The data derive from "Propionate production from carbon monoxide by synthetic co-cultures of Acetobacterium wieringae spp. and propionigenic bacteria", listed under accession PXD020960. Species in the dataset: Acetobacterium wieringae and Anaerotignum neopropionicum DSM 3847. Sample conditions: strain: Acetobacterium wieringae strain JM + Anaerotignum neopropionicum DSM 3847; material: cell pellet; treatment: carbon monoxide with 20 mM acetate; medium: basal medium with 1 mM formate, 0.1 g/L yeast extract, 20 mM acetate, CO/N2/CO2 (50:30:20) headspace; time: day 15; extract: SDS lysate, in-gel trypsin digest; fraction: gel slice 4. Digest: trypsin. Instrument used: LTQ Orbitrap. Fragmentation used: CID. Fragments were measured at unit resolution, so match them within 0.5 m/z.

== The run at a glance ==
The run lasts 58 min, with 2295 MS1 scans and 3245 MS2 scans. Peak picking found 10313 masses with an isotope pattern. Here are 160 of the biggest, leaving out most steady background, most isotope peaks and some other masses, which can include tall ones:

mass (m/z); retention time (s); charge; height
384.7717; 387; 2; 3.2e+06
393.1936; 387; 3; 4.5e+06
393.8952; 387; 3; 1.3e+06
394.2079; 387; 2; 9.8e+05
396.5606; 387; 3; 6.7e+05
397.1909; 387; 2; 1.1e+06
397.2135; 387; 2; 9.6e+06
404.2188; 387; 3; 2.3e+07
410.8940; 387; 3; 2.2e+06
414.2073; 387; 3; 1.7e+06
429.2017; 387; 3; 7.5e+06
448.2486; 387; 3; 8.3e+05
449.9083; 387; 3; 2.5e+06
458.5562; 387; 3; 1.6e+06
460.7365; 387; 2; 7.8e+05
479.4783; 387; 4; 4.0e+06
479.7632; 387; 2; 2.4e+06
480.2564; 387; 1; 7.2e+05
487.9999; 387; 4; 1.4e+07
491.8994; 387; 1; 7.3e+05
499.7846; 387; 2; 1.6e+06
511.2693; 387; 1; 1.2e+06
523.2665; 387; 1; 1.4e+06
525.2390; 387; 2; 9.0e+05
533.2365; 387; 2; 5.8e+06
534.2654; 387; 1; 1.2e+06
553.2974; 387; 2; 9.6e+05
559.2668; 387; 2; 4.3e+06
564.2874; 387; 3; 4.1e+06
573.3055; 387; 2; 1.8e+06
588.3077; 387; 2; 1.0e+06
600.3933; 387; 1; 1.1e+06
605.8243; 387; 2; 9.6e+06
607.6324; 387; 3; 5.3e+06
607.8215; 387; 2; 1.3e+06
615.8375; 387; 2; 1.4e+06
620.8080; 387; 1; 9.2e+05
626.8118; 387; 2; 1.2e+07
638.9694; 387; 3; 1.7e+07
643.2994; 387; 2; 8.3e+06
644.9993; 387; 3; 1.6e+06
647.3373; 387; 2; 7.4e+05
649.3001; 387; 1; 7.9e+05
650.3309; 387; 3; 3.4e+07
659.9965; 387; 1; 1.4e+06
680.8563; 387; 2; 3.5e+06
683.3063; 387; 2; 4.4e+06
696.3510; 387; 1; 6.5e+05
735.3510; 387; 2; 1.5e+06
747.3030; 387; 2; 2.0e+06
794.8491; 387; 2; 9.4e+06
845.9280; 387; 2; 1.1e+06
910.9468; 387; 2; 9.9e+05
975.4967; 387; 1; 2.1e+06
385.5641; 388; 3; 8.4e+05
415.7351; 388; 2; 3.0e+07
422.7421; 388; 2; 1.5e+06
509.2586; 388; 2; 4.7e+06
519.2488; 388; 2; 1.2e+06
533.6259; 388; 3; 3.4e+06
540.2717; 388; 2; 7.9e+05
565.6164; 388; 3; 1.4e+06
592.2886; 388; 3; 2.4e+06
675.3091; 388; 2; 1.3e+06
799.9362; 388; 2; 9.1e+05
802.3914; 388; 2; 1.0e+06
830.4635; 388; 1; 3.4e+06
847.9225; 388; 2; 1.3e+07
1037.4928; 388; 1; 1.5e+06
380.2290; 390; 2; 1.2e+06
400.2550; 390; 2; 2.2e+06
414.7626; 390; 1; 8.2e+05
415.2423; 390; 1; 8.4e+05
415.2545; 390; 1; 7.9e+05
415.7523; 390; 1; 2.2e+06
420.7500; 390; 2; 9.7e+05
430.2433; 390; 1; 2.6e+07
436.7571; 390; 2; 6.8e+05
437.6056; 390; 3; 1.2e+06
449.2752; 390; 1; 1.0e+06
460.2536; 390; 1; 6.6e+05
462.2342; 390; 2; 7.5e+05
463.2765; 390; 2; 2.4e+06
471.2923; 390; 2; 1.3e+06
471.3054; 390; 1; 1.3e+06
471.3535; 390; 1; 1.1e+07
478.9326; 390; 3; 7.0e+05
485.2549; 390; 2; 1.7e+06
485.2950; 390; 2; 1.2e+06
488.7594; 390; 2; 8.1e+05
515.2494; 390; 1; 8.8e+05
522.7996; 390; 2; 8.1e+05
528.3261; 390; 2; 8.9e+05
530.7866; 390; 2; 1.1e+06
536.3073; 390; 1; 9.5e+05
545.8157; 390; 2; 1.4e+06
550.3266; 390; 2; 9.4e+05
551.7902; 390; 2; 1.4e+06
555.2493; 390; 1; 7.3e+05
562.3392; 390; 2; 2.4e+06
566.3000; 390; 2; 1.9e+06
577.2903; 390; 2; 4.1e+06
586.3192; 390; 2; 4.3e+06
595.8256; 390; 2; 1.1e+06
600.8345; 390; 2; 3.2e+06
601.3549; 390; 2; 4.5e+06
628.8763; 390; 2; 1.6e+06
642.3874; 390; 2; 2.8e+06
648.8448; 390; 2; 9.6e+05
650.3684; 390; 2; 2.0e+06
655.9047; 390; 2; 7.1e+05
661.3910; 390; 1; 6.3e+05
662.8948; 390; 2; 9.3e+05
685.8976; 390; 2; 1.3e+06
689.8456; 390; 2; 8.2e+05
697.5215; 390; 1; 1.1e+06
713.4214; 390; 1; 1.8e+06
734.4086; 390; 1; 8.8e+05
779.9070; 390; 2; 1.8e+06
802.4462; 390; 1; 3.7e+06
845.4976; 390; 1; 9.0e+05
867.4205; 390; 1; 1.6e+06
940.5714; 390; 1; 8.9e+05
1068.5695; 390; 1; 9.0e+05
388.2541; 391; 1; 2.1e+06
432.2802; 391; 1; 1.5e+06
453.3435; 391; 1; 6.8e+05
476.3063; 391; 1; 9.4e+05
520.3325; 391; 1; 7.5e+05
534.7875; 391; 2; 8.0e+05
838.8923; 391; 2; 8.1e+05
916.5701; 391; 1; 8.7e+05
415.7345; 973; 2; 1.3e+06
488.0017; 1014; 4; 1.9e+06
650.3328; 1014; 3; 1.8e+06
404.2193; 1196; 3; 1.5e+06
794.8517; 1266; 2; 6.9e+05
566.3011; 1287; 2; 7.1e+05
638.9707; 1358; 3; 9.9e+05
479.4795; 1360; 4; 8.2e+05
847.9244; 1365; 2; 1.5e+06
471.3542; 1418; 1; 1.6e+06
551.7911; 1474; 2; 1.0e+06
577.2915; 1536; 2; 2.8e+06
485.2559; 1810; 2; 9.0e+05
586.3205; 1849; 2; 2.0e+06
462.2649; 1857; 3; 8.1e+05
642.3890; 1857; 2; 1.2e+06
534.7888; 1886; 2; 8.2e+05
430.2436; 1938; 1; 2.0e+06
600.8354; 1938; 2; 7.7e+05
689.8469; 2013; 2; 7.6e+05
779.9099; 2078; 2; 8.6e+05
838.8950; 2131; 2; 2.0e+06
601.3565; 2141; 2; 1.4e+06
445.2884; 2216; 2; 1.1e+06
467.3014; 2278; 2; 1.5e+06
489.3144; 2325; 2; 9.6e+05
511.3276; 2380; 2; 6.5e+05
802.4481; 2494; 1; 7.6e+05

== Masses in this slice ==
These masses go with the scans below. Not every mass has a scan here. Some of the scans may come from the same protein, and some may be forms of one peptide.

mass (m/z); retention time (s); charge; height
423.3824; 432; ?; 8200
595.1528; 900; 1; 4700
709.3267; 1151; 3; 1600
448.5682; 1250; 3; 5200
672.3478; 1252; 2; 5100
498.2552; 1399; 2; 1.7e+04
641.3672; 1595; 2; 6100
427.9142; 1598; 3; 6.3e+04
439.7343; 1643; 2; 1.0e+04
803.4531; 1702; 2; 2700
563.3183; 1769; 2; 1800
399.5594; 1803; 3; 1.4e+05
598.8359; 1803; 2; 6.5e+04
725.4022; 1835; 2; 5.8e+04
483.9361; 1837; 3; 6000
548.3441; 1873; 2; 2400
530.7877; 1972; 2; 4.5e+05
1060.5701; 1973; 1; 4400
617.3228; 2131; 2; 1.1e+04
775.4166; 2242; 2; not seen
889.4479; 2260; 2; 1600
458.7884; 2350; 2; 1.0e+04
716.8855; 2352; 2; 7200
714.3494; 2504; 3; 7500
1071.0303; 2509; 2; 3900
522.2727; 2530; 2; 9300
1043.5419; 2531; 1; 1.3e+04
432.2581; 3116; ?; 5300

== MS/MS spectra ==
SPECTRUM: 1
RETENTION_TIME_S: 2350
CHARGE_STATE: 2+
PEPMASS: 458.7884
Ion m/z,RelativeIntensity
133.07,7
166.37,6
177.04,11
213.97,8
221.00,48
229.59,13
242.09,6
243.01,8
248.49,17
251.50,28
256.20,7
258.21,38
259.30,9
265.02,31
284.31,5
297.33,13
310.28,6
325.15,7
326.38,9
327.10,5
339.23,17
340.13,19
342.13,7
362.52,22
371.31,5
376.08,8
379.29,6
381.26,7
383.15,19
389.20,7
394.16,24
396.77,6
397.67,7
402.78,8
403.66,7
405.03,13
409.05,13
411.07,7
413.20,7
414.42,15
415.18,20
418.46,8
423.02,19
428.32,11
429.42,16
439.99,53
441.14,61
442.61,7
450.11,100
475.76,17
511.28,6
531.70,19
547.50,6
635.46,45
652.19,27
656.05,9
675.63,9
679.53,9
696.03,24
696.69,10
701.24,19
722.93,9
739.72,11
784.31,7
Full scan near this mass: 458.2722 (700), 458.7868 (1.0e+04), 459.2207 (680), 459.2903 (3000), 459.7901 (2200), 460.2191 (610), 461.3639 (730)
Sequence: unassigned

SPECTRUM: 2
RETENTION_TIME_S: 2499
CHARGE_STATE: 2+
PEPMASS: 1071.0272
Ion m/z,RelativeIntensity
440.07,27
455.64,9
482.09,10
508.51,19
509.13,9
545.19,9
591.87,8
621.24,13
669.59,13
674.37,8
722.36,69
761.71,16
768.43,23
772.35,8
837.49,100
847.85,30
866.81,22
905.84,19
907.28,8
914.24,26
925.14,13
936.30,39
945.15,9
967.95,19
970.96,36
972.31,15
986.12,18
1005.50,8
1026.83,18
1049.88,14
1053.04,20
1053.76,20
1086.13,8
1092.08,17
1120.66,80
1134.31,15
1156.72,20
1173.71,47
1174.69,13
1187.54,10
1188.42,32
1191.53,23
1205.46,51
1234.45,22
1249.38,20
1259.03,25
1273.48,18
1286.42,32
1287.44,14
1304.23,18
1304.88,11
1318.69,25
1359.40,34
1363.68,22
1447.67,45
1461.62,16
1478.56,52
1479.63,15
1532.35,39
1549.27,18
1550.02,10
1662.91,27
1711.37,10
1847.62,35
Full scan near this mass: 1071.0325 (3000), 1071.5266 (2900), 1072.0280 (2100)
Sequence: ISYDLADNEALVDTNNVFK
ID confidence: 99%
Protein: Putative trifunctional 2-polyprenylphenol hydroxylase/glutamate synthase subunit beta/ferritin domain-containing protein (ACWI_31590, A0A1F2PEJ5, Acetobacterium wieringae)
Annotation: 621.24 y5 | 722.36 y6 | 837.49 y7 | 936.30 y8 | 970.96 y17(2+) | 1005.50 y18-18(2+) | 1120.66 y10 | 1187.54 b11-18 | 1205.46 b11 | 1249.38 y11 | 1363.68 y12 | 1461.62 y13-17 | 1478.56 y13 | 1479.63 y13 isotope | 1662.91 y15 | 1847.62 b17

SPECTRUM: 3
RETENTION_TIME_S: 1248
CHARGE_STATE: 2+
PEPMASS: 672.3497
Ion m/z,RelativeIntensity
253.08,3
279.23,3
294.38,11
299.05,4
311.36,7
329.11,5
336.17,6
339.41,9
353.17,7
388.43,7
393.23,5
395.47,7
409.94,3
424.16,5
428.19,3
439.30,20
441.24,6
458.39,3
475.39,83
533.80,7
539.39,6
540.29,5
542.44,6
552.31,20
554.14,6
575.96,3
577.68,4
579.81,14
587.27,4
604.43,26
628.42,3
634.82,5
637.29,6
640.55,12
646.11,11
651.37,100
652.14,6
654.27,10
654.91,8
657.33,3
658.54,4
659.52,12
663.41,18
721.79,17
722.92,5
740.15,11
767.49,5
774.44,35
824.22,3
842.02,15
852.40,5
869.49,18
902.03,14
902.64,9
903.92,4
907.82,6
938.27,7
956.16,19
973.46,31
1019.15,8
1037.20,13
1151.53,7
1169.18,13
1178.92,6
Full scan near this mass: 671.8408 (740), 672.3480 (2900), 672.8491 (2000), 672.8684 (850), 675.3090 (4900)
Sequence: ELQAQVAESVNR
ID confidence: 99%
Protein: Diol dehydratase small subunit (pduE, A0A1F2PGS5, Acetobacterium wieringae)
Annotation: 353.17 b3-18 | 424.16 b4-18 | 475.39 y4 | 552.31 b5-18 | 587.27 y5-17 | 604.43 y5 | 651.37 b6-18 | 657.33 y6-18 | 663.41 prec-18(2+) | 740.15 b7 | 774.44 y7 | 852.40 b8-17 | 869.49 b8 | 902.64 y8 | 973.46 y9 | 1151.53 b11-18

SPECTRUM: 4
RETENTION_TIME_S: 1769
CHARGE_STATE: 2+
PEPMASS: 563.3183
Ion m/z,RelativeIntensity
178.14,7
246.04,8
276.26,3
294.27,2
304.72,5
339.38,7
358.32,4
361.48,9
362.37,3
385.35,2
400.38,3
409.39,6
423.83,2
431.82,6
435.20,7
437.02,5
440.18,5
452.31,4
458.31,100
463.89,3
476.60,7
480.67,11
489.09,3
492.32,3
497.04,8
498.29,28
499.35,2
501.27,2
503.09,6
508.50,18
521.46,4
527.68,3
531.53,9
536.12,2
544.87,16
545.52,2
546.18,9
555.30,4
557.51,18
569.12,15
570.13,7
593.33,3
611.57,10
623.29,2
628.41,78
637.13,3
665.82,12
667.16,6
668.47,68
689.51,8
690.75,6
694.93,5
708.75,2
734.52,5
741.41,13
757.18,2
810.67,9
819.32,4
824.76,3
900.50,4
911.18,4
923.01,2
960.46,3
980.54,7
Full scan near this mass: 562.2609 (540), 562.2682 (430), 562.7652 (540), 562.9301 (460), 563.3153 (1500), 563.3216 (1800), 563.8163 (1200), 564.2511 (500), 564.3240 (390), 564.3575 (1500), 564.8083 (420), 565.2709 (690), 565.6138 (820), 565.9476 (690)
Sequence: AAELIAVPDAR
ID confidence: 99%
Protein: Diol dehydratase small subunit (pduE, A0A1F2PGS5, Acetobacterium wieringae)
Annotation: 361.48 y3 | 385.35 b4 | 458.31 y4 | 498.29 b5 | 499.35 b5 isotope | 557.51 y5 | 628.41 y6 | 668.47 b7 | 741.41 y7

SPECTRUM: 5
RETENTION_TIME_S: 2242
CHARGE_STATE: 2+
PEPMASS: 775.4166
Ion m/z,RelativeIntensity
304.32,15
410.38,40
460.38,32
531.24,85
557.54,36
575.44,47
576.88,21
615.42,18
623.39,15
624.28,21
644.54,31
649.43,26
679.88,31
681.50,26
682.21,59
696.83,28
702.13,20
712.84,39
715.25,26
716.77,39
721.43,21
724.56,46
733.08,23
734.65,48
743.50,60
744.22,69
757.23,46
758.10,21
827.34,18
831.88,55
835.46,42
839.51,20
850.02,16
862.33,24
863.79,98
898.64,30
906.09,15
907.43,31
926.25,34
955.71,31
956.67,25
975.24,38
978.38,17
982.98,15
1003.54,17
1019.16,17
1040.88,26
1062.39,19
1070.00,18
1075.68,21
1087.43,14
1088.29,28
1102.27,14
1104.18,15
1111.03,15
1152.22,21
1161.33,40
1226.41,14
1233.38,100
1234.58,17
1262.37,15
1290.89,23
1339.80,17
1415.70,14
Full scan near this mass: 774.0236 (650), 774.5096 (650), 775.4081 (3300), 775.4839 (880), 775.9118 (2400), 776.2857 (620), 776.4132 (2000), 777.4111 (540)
Sequence: STKEELM[Oxidation]AIAAELK
ID confidence: 99%
Protein: Diol dehydratase small subunit (pduE, A0A1F2PGS5, Acetobacterium wieringae)
Annotation: 460.38 y4 | 531.24 y5 | 575.44 b5 | 644.54 y6 | 681.50 y12(2+) | 715.25 y7 | 835.46 b7 | 862.33 y8 | 1233.38 y11 | 1234.58 y11 isotope

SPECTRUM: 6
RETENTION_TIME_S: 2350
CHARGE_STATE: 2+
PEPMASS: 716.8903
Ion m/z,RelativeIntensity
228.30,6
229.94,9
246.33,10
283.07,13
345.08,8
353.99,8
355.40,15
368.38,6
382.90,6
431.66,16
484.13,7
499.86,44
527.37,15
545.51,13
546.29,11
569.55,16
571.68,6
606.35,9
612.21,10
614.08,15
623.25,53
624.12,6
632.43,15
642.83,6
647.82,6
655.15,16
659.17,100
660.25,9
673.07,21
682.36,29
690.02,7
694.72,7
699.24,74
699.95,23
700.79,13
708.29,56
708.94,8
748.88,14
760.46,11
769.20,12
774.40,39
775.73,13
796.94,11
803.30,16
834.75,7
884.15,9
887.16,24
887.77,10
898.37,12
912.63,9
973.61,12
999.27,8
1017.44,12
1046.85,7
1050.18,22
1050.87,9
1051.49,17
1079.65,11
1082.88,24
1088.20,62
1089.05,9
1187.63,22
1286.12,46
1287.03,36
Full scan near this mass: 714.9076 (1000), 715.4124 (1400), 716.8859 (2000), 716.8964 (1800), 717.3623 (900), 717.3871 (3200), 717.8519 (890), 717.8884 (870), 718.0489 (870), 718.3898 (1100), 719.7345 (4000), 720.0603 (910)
Sequence: [Gln->pyro-Glu]-QAISYITQEAVVK
ID confidence: 99%
Protein: Large ribosomal subunit protein bL17 (rplQ, A0A1F2PMC4, Acetobacterium wieringae)
Annotation: 345.08 y3 | 382.90 b4 | 655.15 y6-18 | 659.17 b6 | 660.25 b6 isotope | 673.07 y6 | 774.40 y7 | 887.16 y8 | 999.27 b9-18 | 1017.44 b9 | 1050.18 y9 | 1088.20 b10 | 1089.05 b10 isotope

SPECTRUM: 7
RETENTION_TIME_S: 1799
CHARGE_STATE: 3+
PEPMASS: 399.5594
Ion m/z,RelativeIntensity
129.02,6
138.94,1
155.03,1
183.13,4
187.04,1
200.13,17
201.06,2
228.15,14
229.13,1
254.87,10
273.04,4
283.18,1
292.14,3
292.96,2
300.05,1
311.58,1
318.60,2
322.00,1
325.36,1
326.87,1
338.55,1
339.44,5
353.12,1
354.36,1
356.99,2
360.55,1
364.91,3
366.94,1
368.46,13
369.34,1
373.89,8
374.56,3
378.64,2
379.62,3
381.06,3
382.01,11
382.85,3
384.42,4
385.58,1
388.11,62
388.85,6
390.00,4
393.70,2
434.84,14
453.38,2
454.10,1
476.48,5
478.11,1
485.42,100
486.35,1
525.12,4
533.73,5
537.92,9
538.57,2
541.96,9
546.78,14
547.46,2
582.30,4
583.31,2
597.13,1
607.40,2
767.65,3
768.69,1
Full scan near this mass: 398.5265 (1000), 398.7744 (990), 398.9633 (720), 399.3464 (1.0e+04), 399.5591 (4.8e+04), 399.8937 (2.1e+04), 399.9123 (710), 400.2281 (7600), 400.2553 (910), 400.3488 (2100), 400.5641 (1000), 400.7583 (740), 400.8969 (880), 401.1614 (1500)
Sequence: NLTTALLEHGK
ID confidence: 95%
Protein: Large ribosomal subunit protein bL17 (rplQ, A0A1F2PMC4, Acetobacterium wieringae)
Annotation: 129.02 y1-18 | 200.13 a2 | 228.15 b2 | 292.14 y5(2+) | 384.42 y7(2+) | 393.70 prec-18(3+) | 434.84 y8(2+) | 485.42 y9(2+) | 541.96 y10(2+)

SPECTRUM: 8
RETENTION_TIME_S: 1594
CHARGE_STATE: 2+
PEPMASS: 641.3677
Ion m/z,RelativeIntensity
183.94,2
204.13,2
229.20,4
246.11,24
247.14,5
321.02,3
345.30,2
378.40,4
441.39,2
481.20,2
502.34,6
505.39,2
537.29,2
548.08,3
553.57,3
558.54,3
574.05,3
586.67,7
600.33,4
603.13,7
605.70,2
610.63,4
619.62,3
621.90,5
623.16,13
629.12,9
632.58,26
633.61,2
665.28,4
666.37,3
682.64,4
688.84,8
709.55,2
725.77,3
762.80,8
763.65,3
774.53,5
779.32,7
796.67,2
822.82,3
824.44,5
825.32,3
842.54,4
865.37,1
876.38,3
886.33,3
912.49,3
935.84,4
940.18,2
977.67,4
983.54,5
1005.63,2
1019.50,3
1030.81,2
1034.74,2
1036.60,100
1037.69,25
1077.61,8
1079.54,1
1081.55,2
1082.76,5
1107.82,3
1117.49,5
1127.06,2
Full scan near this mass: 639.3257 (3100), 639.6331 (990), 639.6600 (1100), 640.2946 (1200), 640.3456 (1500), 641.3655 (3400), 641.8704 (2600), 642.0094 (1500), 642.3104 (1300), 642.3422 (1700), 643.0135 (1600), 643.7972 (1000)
Sequence: RAAELIAVPDAR
ID confidence: 90%
Protein: Diol dehydratase small subunit (pduE, A0A1F2PGS5, Acetobacterium wieringae)
Annotation: 229.20 y2-17 | 246.11 y2 | 632.58 prec-18(2+) | 824.44 b8 | 825.32 b8 isotope | 983.54 y9 | 1019.50 b10-17 | 1036.60 b10 | 1037.69 b10 isotope

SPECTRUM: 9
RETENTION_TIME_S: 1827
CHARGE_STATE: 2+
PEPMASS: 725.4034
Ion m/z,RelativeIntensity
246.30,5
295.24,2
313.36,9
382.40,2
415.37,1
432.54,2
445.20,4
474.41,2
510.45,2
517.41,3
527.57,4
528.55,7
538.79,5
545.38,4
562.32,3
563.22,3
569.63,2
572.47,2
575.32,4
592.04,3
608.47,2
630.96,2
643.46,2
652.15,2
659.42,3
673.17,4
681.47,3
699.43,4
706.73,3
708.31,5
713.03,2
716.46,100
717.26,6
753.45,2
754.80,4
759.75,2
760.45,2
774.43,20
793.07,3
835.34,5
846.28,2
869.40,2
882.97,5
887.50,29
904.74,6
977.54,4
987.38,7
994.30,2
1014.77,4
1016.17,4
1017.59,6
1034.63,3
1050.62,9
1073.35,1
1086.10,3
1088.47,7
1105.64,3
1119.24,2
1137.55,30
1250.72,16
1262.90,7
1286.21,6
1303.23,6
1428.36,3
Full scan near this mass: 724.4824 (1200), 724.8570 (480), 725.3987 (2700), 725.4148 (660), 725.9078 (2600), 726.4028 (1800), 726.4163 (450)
Compared with scan 6, this peptide measures about 17.03 Da heavier. Shared peaks include that scan's y7, y8 and y9. Shifted by that mass: that scan's b9 to 1034.63, b10 to 1105.64.
Sequence: QAISYITQEAVVK
ID confidence: 99%
Protein: Large ribosomal subunit protein bL17 (rplQ, A0A1F2PMC4, Acetobacterium wieringae)
Annotation: 246.30 y2 | 313.36 b3 | 659.42 b6-17 | 716.46 prec-18(2+) | 774.43 y7 | 869.40 y8-18 | 887.50 y8 | 1017.59 b9-17 | 1034.63 b9 | 1050.62 y9 | 1088.47 b10-17 | 1105.64 b10 | 1137.55 y10 | 1250.72 y11

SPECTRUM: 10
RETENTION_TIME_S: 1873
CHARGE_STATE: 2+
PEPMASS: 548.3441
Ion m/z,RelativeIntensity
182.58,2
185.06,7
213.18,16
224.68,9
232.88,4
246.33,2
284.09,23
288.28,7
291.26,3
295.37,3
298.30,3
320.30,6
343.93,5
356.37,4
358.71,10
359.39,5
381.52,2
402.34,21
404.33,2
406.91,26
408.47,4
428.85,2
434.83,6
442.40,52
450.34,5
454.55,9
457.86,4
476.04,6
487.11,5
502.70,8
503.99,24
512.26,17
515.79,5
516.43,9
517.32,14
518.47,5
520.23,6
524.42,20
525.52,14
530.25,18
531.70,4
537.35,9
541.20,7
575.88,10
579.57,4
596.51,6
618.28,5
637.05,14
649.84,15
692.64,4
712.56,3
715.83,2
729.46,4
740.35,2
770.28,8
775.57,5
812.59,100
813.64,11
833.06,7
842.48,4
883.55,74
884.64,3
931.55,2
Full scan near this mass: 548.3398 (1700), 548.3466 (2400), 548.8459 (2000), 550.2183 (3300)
Sequence: VLAPVVEQLK
ID confidence: 90%
Protein: Orotate phosphoribosyltransferase (pyrE, A0A5D0WL62, Acetobacterium wieringae)
Annotation: 213.18 b2 | 284.09 b3 | 358.71 y6(2+) | 406.91 y7(2+) | 442.40 y8(2+) | 517.32 y4 | 518.47 y4 isotope | 812.59 y7 | 813.64 y7 isotope | 883.55 y8 | 884.64 y8 isotope | 931.55 b9-18

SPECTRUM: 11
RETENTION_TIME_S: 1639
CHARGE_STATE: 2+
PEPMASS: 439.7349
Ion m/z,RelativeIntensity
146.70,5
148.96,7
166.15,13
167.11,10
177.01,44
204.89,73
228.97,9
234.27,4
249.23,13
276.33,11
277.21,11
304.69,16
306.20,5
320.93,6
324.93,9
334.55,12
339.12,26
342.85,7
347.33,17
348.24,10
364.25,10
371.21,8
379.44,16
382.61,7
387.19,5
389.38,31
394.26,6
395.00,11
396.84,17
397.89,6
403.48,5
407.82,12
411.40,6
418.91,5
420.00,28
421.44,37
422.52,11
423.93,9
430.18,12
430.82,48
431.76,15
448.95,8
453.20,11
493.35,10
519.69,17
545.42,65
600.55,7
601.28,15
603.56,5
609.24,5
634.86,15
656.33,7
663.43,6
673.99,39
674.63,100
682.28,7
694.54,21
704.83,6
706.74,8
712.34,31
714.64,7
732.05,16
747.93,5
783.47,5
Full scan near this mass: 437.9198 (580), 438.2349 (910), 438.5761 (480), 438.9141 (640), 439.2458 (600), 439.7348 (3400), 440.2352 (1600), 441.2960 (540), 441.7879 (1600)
Sequence: GFEGVLEK
ID confidence: 65%
Protein: Protein-export membrane protein SecG (secG, A0A1F2PK45, Acetobacterium wieringae), if the peptide is right
Annotation: 177.01 a2 | 204.89 b2 | 276.33 y2 | 306.20 a3 | 371.21 y3-18 | 389.38 y3 | 411.40 y7(2+) | 430.82 prec-18(2+) | 545.42 y5 | 656.33 y6-18 | 674.63 y6

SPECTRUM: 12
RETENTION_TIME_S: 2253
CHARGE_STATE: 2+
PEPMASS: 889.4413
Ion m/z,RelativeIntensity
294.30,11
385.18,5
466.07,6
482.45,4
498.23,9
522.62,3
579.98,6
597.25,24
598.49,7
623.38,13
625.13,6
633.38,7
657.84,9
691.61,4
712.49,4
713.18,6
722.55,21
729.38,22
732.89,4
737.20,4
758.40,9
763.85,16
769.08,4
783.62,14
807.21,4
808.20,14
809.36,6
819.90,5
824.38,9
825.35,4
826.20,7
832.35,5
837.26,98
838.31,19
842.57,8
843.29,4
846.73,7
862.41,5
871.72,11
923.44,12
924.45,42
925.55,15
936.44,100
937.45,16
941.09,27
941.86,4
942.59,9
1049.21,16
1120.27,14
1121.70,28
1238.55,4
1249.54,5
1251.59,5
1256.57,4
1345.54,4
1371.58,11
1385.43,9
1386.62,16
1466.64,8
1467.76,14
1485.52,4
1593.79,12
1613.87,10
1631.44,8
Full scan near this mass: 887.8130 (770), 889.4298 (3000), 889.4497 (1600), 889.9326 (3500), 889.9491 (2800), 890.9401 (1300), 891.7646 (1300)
Relative to scan 2, the neutral mass is about 363.17 Da lighter. Recurring here: scan 2's y6, y7, y8, y10 and y11.
Sequence: DLADNEALVDTNNVFK
ID confidence: 99%
Protein: Putative trifunctional 2-polyprenylphenol hydroxylase/glutamate synthase subunit beta/ferritin domain-containing protein (ACWI_31590, A0A1F2PEJ5, Acetobacterium wieringae)
Annotation: 294.30 y2 | 722.55 y6 | 729.38 b7 | 824.38 b8-18 | 837.26 y7 | 838.31 y7 isotope | 923.44 b9-18 | 924.45 b9-17 | 925.55 b9-17 isotope | 936.44 y8 | 937.45 y8 isotope | 1120.27 y10 | 1249.54 y11 | 1345.54 y12-18 | 1385.43 b13 | 1466.64 b14-18

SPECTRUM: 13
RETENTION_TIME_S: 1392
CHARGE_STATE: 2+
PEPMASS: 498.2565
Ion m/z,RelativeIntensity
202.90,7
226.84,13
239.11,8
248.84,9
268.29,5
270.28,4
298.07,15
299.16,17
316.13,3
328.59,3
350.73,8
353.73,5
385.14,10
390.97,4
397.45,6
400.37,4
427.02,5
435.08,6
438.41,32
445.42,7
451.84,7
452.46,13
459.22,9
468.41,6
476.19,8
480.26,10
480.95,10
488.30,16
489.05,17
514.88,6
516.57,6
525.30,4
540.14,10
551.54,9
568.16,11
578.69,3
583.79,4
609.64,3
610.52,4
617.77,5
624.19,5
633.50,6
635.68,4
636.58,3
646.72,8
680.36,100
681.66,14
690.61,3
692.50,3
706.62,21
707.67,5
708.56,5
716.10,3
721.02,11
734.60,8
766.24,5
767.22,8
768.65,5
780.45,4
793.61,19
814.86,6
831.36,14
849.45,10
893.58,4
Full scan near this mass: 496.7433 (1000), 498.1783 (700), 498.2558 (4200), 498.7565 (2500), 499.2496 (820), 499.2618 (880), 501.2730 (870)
Sequence: DSIELYQK
ID confidence: 85%
Other candidates: DSLELYQK [5%]
Protein: Putative trifunctional 2-polyprenylphenol hydroxylase/glutamate synthase subunit beta/ferritin domain-containing protein (ACWI_31590, A0A1F2PEJ5, Acetobacterium wieringae)
Annotation under the best match: 298.07 b3-18 | 316.13 b3 | 438.41 y3 | 445.42 b4 | 551.54 y4 | 680.36 y5 | 793.61 y6 | 831.36 b7-18 | 849.45 b7

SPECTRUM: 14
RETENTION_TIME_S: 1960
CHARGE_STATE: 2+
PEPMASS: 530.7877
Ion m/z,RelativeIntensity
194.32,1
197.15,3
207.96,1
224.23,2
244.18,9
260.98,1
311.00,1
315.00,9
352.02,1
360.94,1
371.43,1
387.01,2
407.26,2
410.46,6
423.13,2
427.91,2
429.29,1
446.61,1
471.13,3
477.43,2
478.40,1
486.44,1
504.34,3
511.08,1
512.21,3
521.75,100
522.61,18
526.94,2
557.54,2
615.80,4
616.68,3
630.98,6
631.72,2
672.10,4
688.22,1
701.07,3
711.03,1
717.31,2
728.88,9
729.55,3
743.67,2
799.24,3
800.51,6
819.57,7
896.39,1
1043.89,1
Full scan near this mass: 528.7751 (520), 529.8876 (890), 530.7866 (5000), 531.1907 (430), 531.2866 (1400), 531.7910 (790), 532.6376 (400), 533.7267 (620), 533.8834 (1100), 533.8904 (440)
Sequence: QLFDEIAPK
ID confidence: 99%
Protein: Large ribosomal subunit protein bL17 (rplQ, A0A1F2PMC4, Acetobacterium wieringae)
Annotation: 244.18 y2 | 315.00 y3 | 504.34 b4 | 521.75 prec-18(2+) | 557.54 y5 | 729.55 b6-17 | 799.24 b7-18 | 800.51 b7-17 | 819.57 y7

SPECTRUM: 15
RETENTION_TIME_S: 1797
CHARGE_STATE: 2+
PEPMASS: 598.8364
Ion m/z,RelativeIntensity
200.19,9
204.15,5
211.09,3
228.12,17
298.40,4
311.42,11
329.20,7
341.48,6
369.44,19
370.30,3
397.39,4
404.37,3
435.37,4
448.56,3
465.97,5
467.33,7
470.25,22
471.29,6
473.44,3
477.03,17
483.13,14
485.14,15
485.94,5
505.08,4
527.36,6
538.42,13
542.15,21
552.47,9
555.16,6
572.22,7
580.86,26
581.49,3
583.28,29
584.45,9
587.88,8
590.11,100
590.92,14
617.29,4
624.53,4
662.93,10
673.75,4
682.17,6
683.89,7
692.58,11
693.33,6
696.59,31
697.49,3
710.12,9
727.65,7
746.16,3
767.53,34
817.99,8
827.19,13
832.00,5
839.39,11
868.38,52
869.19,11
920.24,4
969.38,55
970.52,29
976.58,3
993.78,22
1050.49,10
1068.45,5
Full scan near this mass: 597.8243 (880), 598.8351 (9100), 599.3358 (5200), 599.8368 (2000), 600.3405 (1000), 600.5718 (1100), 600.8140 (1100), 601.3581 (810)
The same neutral mass as scan 7, in a different charge state and at about the same time. Shared peaks include that scan's b2, y9(2+) and y10(2+).
Sequence: NLTTALLEHGK
ID confidence: 99%
Protein: Large ribosomal subunit protein bL17 (rplQ, A0A1F2PMC4, Acetobacterium wieringae)
Annotation: 200.19 a2 | 204.15 y2 | 211.09 b2-17 | 228.12 b2 | 329.20 b3 | 470.25 y4 | 471.29 y4 isotope | 483.13 b5-18 | 485.14 y9(2+) | 542.15 y10(2+) | 583.28 y5 | 584.45 y5 isotope | 590.11 prec-18(2+) | 696.59 y6 | 697.49 y6 isotope | 767.53 y7 | 839.39 b8-17 | 868.38 y8 | 869.19 y8 isotope | 969.38 y9 | 970.52 y9 isotope | 976.58 b9-17 | 1050.49 b10

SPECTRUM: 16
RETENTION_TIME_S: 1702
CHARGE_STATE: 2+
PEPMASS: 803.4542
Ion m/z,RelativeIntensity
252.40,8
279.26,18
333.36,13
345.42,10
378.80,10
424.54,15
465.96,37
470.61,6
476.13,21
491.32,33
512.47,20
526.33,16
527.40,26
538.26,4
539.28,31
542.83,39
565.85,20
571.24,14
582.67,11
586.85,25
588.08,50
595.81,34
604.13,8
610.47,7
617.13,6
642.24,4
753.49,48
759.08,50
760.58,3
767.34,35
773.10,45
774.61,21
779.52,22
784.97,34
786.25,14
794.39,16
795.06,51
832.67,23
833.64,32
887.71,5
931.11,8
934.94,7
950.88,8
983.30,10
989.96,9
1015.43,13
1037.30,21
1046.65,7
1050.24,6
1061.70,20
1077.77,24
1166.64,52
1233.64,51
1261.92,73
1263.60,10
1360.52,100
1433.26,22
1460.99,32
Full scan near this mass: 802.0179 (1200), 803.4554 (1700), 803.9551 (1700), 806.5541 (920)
Against scan 9, this peptide measures about 156.10 Da heavier. The peaks in common include scan 9's y7 and y8. Shifted by that mass: scan 9's b10 to 1261.92 (b11 here).
Sequence: RQAISYITQEAVVK
ID confidence: 95%
Protein: Large ribosomal subunit protein bL17 (rplQ, A0A1F2PMC4, Acetobacterium wieringae)
Annotation: 345.42 y3 | 527.40 y5-18 | 538.26 b5-18 | 617.13 y11-18(2+) | 774.61 y7 | 794.39 prec-18(2+) | 832.67 b7 | 887.71 y8 | 1061.70 b9 | 1261.92 b11

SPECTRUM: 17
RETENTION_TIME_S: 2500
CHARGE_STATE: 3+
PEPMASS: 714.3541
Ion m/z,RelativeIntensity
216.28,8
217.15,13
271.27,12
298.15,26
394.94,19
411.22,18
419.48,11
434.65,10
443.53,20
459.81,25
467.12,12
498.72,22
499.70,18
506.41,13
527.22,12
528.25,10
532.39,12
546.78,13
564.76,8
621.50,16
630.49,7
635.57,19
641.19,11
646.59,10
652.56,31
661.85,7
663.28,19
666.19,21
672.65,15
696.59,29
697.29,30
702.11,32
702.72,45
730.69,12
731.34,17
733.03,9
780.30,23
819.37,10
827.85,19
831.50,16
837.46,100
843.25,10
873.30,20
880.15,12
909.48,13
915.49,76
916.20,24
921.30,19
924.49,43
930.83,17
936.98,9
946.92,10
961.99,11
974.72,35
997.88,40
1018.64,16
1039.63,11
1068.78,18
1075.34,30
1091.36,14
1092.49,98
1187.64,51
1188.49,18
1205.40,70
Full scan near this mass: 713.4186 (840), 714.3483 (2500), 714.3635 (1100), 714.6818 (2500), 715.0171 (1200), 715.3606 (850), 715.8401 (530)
Same neutral mass as scan 2, in a different charge state and at about the same time. The peaks in common include that scan's b11, y5 and y7.
Sequence: ISYDLADNEALVDTNNVFK
ID confidence: 90%
Protein: Putative trifunctional 2-polyprenylphenol hydroxylase/glutamate synthase subunit beta/ferritin domain-containing protein (ACWI_31590, A0A1F2PEJ5, Acetobacterium wieringae)
Annotation: 419.48 y7(2+) | 546.78 b10(2+) | 621.50 y5 | 652.56 b12(2+) | 663.28 b6 | 819.37 y7-18 | 837.46 y7 | 915.49 b17-18(2+) | 924.49 b17(2+) | 997.88 b18(2+) | 1092.49 b10 | 1205.40 b11

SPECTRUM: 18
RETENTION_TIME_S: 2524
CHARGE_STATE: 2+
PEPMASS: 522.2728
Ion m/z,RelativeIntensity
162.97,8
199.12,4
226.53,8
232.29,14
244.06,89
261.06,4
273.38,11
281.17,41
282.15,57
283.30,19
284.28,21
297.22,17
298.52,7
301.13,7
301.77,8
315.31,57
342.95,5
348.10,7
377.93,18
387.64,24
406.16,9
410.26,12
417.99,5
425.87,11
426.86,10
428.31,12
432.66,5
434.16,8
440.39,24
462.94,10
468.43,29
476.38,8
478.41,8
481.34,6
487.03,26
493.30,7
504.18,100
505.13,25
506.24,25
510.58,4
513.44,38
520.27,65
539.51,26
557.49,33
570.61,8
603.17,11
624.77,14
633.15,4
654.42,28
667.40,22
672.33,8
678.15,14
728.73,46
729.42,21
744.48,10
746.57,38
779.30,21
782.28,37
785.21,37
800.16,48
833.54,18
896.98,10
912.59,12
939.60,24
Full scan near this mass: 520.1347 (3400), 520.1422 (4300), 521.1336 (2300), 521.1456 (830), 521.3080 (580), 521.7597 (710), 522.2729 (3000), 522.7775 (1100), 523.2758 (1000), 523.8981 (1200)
Compared with scan 14, the neutral mass is about 17.03 Da lighter. Shared peaks include that scan's y2, y3 and y5. Shifted by that mass: that scan's b4 to 487.03.
Sequence: [Gln->pyro-Glu]-QLFDEIAPK
ID confidence: 99%
Protein: Large ribosomal subunit protein bL17 (rplQ, A0A1F2PMC4, Acetobacterium wieringae)
Annotation: 244.06 y2 | 315.31 y3 | 410.26 y7(2+) or y4-18 | 428.31 y4 | 487.03 b4 | 513.44 prec-18(2+) | 557.49 y5 | 672.33 y6 | 729.42 b6 | 782.28 b7-18 | 800.16 b7

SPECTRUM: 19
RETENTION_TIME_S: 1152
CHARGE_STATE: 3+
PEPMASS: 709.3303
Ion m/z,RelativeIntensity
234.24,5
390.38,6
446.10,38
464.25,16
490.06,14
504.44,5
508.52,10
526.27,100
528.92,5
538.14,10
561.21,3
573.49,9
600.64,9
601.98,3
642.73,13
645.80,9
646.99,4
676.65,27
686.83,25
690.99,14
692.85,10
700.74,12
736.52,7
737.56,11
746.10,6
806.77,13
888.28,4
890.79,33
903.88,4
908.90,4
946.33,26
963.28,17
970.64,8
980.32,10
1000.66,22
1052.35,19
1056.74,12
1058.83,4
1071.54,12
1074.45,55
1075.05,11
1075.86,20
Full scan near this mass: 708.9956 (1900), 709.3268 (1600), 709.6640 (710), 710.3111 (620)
Sequence: QVM[Oxidation]SSMSAAAAPSPAAC[Carbamidomethyl]GTVSK at M+1
ID confidence: 40%
Other candidates: QVMSSM[Oxidation]SAAAAPSPAAC[Carbamidomethyl]GTVSK at M+1 [20%]
Protein: Diol dehydratase small subunit (pduE, A0A1F2PGS5, Acetobacterium wieringae), if the peptide is right
Annotation under the best match: 234.24 y2 | 526.27 b11(2+) | 528.92 y11-18(2+) | 538.14 y11(2+) | 573.49 y12(2+) | 946.33 b20(2+) | 963.28 b10-17 | 980.32 b10 | 1074.45 y11

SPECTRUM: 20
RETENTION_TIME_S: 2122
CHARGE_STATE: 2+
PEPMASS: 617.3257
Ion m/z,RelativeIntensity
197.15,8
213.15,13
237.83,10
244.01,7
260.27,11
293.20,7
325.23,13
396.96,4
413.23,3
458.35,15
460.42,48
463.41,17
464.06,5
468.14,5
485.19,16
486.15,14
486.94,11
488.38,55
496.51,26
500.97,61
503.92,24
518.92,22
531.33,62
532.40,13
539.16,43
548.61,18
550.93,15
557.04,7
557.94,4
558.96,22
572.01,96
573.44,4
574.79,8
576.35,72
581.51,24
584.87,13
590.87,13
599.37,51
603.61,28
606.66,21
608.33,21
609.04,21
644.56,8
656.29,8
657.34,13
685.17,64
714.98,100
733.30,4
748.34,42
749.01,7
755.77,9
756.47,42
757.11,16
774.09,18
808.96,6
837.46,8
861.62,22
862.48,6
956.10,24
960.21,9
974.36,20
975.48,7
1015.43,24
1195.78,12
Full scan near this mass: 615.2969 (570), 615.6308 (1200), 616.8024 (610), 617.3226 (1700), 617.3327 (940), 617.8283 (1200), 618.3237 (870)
Relative to scan 5, the neutral mass is about 316.18 Da lighter. Shared peaks include that scan's y4, y5 and y6. Moved by the same mass: scan 5's b7 to 518.92 (b4 here).
Sequence: EELM[Oxidation]AIAAELK
ID confidence: 99%
Protein: Diol dehydratase small subunit (pduE, A0A1F2PGS5, Acetobacterium wieringae)
Annotation: 260.27 y2 | 460.42 y4 | 488.38 y9(2+) | 500.97 b4-18 | 518.92 b4 | 531.33 y5 | 532.40 y5 isotope | 608.33 prec-18(2+) | 609.04 prec-17(2+) | 644.56 y6 | 685.17 b6-18 | 974.36 b9

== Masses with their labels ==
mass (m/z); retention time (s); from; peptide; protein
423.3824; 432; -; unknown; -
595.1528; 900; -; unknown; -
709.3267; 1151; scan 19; QVM[Oxidation]SSMSAAAAPSPAAC[Carbamidomethyl]GTVSK at M+1 (only a guess); pduE, if the peptide is right
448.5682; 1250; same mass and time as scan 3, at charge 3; ELQAQVAESVNR; pduE
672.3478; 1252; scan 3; ELQAQVAESVNR; pduE
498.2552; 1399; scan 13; DSIELYQK; Putative trifunctional 2-polyprenylphenol hydroxylase/glutamate synthase subunit beta/ferritin domain-containing protein (A0A1F2PEJ5)
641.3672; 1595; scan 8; RAAELIAVPDAR; pduE
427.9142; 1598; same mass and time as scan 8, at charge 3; RAAELIAVPDAR; pduE
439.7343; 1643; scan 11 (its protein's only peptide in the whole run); GFEGVLEK (uncertain); secG, if the peptide is right (rests on one peptide)
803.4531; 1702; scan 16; RQAISYITQEAVVK; rplQ
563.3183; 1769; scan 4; AAELIAVPDAR; pduE
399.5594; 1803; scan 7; NLTTALLEHGK; rplQ
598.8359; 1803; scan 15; NLTTALLEHGK; rplQ
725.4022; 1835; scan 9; QAISYITQEAVVK; rplQ
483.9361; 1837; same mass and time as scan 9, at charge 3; QAISYITQEAVVK; rplQ
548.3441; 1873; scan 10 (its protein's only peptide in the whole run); VLAPVVEQLK; pyrE (rests on one peptide)
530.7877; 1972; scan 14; QLFDEIAPK; rplQ
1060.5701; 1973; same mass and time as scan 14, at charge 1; QLFDEIAPK; rplQ
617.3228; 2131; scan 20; EELM[Oxidation]AIAAELK; pduE
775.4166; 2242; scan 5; STKEELM[Oxidation]AIAAELK; pduE
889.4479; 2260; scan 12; DLADNEALVDTNNVFK; Putative trifunctional 2-polyprenylphenol hydroxylase/glutamate synthase subunit beta/ferritin domain-containing protein (A0A1F2PEJ5)
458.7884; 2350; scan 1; unknown; -
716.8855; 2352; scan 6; [Gln->pyro-Glu]-QAISYITQEAVVK; rplQ
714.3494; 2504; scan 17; ISYDLADNEALVDTNNVFK; Putative trifunctional 2-polyprenylphenol hydroxylase/glutamate synthase subunit beta/ferritin domain-containing protein (A0A1F2PEJ5)
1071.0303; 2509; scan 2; ISYDLADNEALVDTNNVFK; Putative trifunctional 2-polyprenylphenol hydroxylase/glutamate synthase subunit beta/ferritin domain-containing protein (A0A1F2PEJ5)
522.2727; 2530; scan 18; [Gln->pyro-Glu]-QLFDEIAPK; rplQ
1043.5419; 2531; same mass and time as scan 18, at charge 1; [Gln->pyro-Glu]-QLFDEIAPK; rplQ
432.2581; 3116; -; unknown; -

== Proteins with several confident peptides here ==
- Scans 2, 12, 13 and 17: 3 peptides of Putative trifunctional 2-polyprenylphenol hydroxylase/glutamate synthase subunit beta/ferritin domain-containing protein (ACWI_31590, A0A1F2PEJ5, Acetobacterium wieringae). These scans cover residues 61-79 and 107-114 of its 167 residues.
- Scans 3, 4, 5, 8 and 20: 5 peptides of Diol dehydratase small subunit (pduE, A0A1F2PGS5, Acetobacterium wieringae). These scans cover residues 81-92, 101-112 and 125-138 of its 167 residues. Scan 19 may belong here too.
- Scans 6, 7, 9, 14, 15, 16 and 18: 4 peptides of Large ribosomal subunit protein bL17 (rplQ, A0A1F2PMC4, Acetobacterium wieringae). These scans cover residues 20-30 and 61-83 of its 113 residues.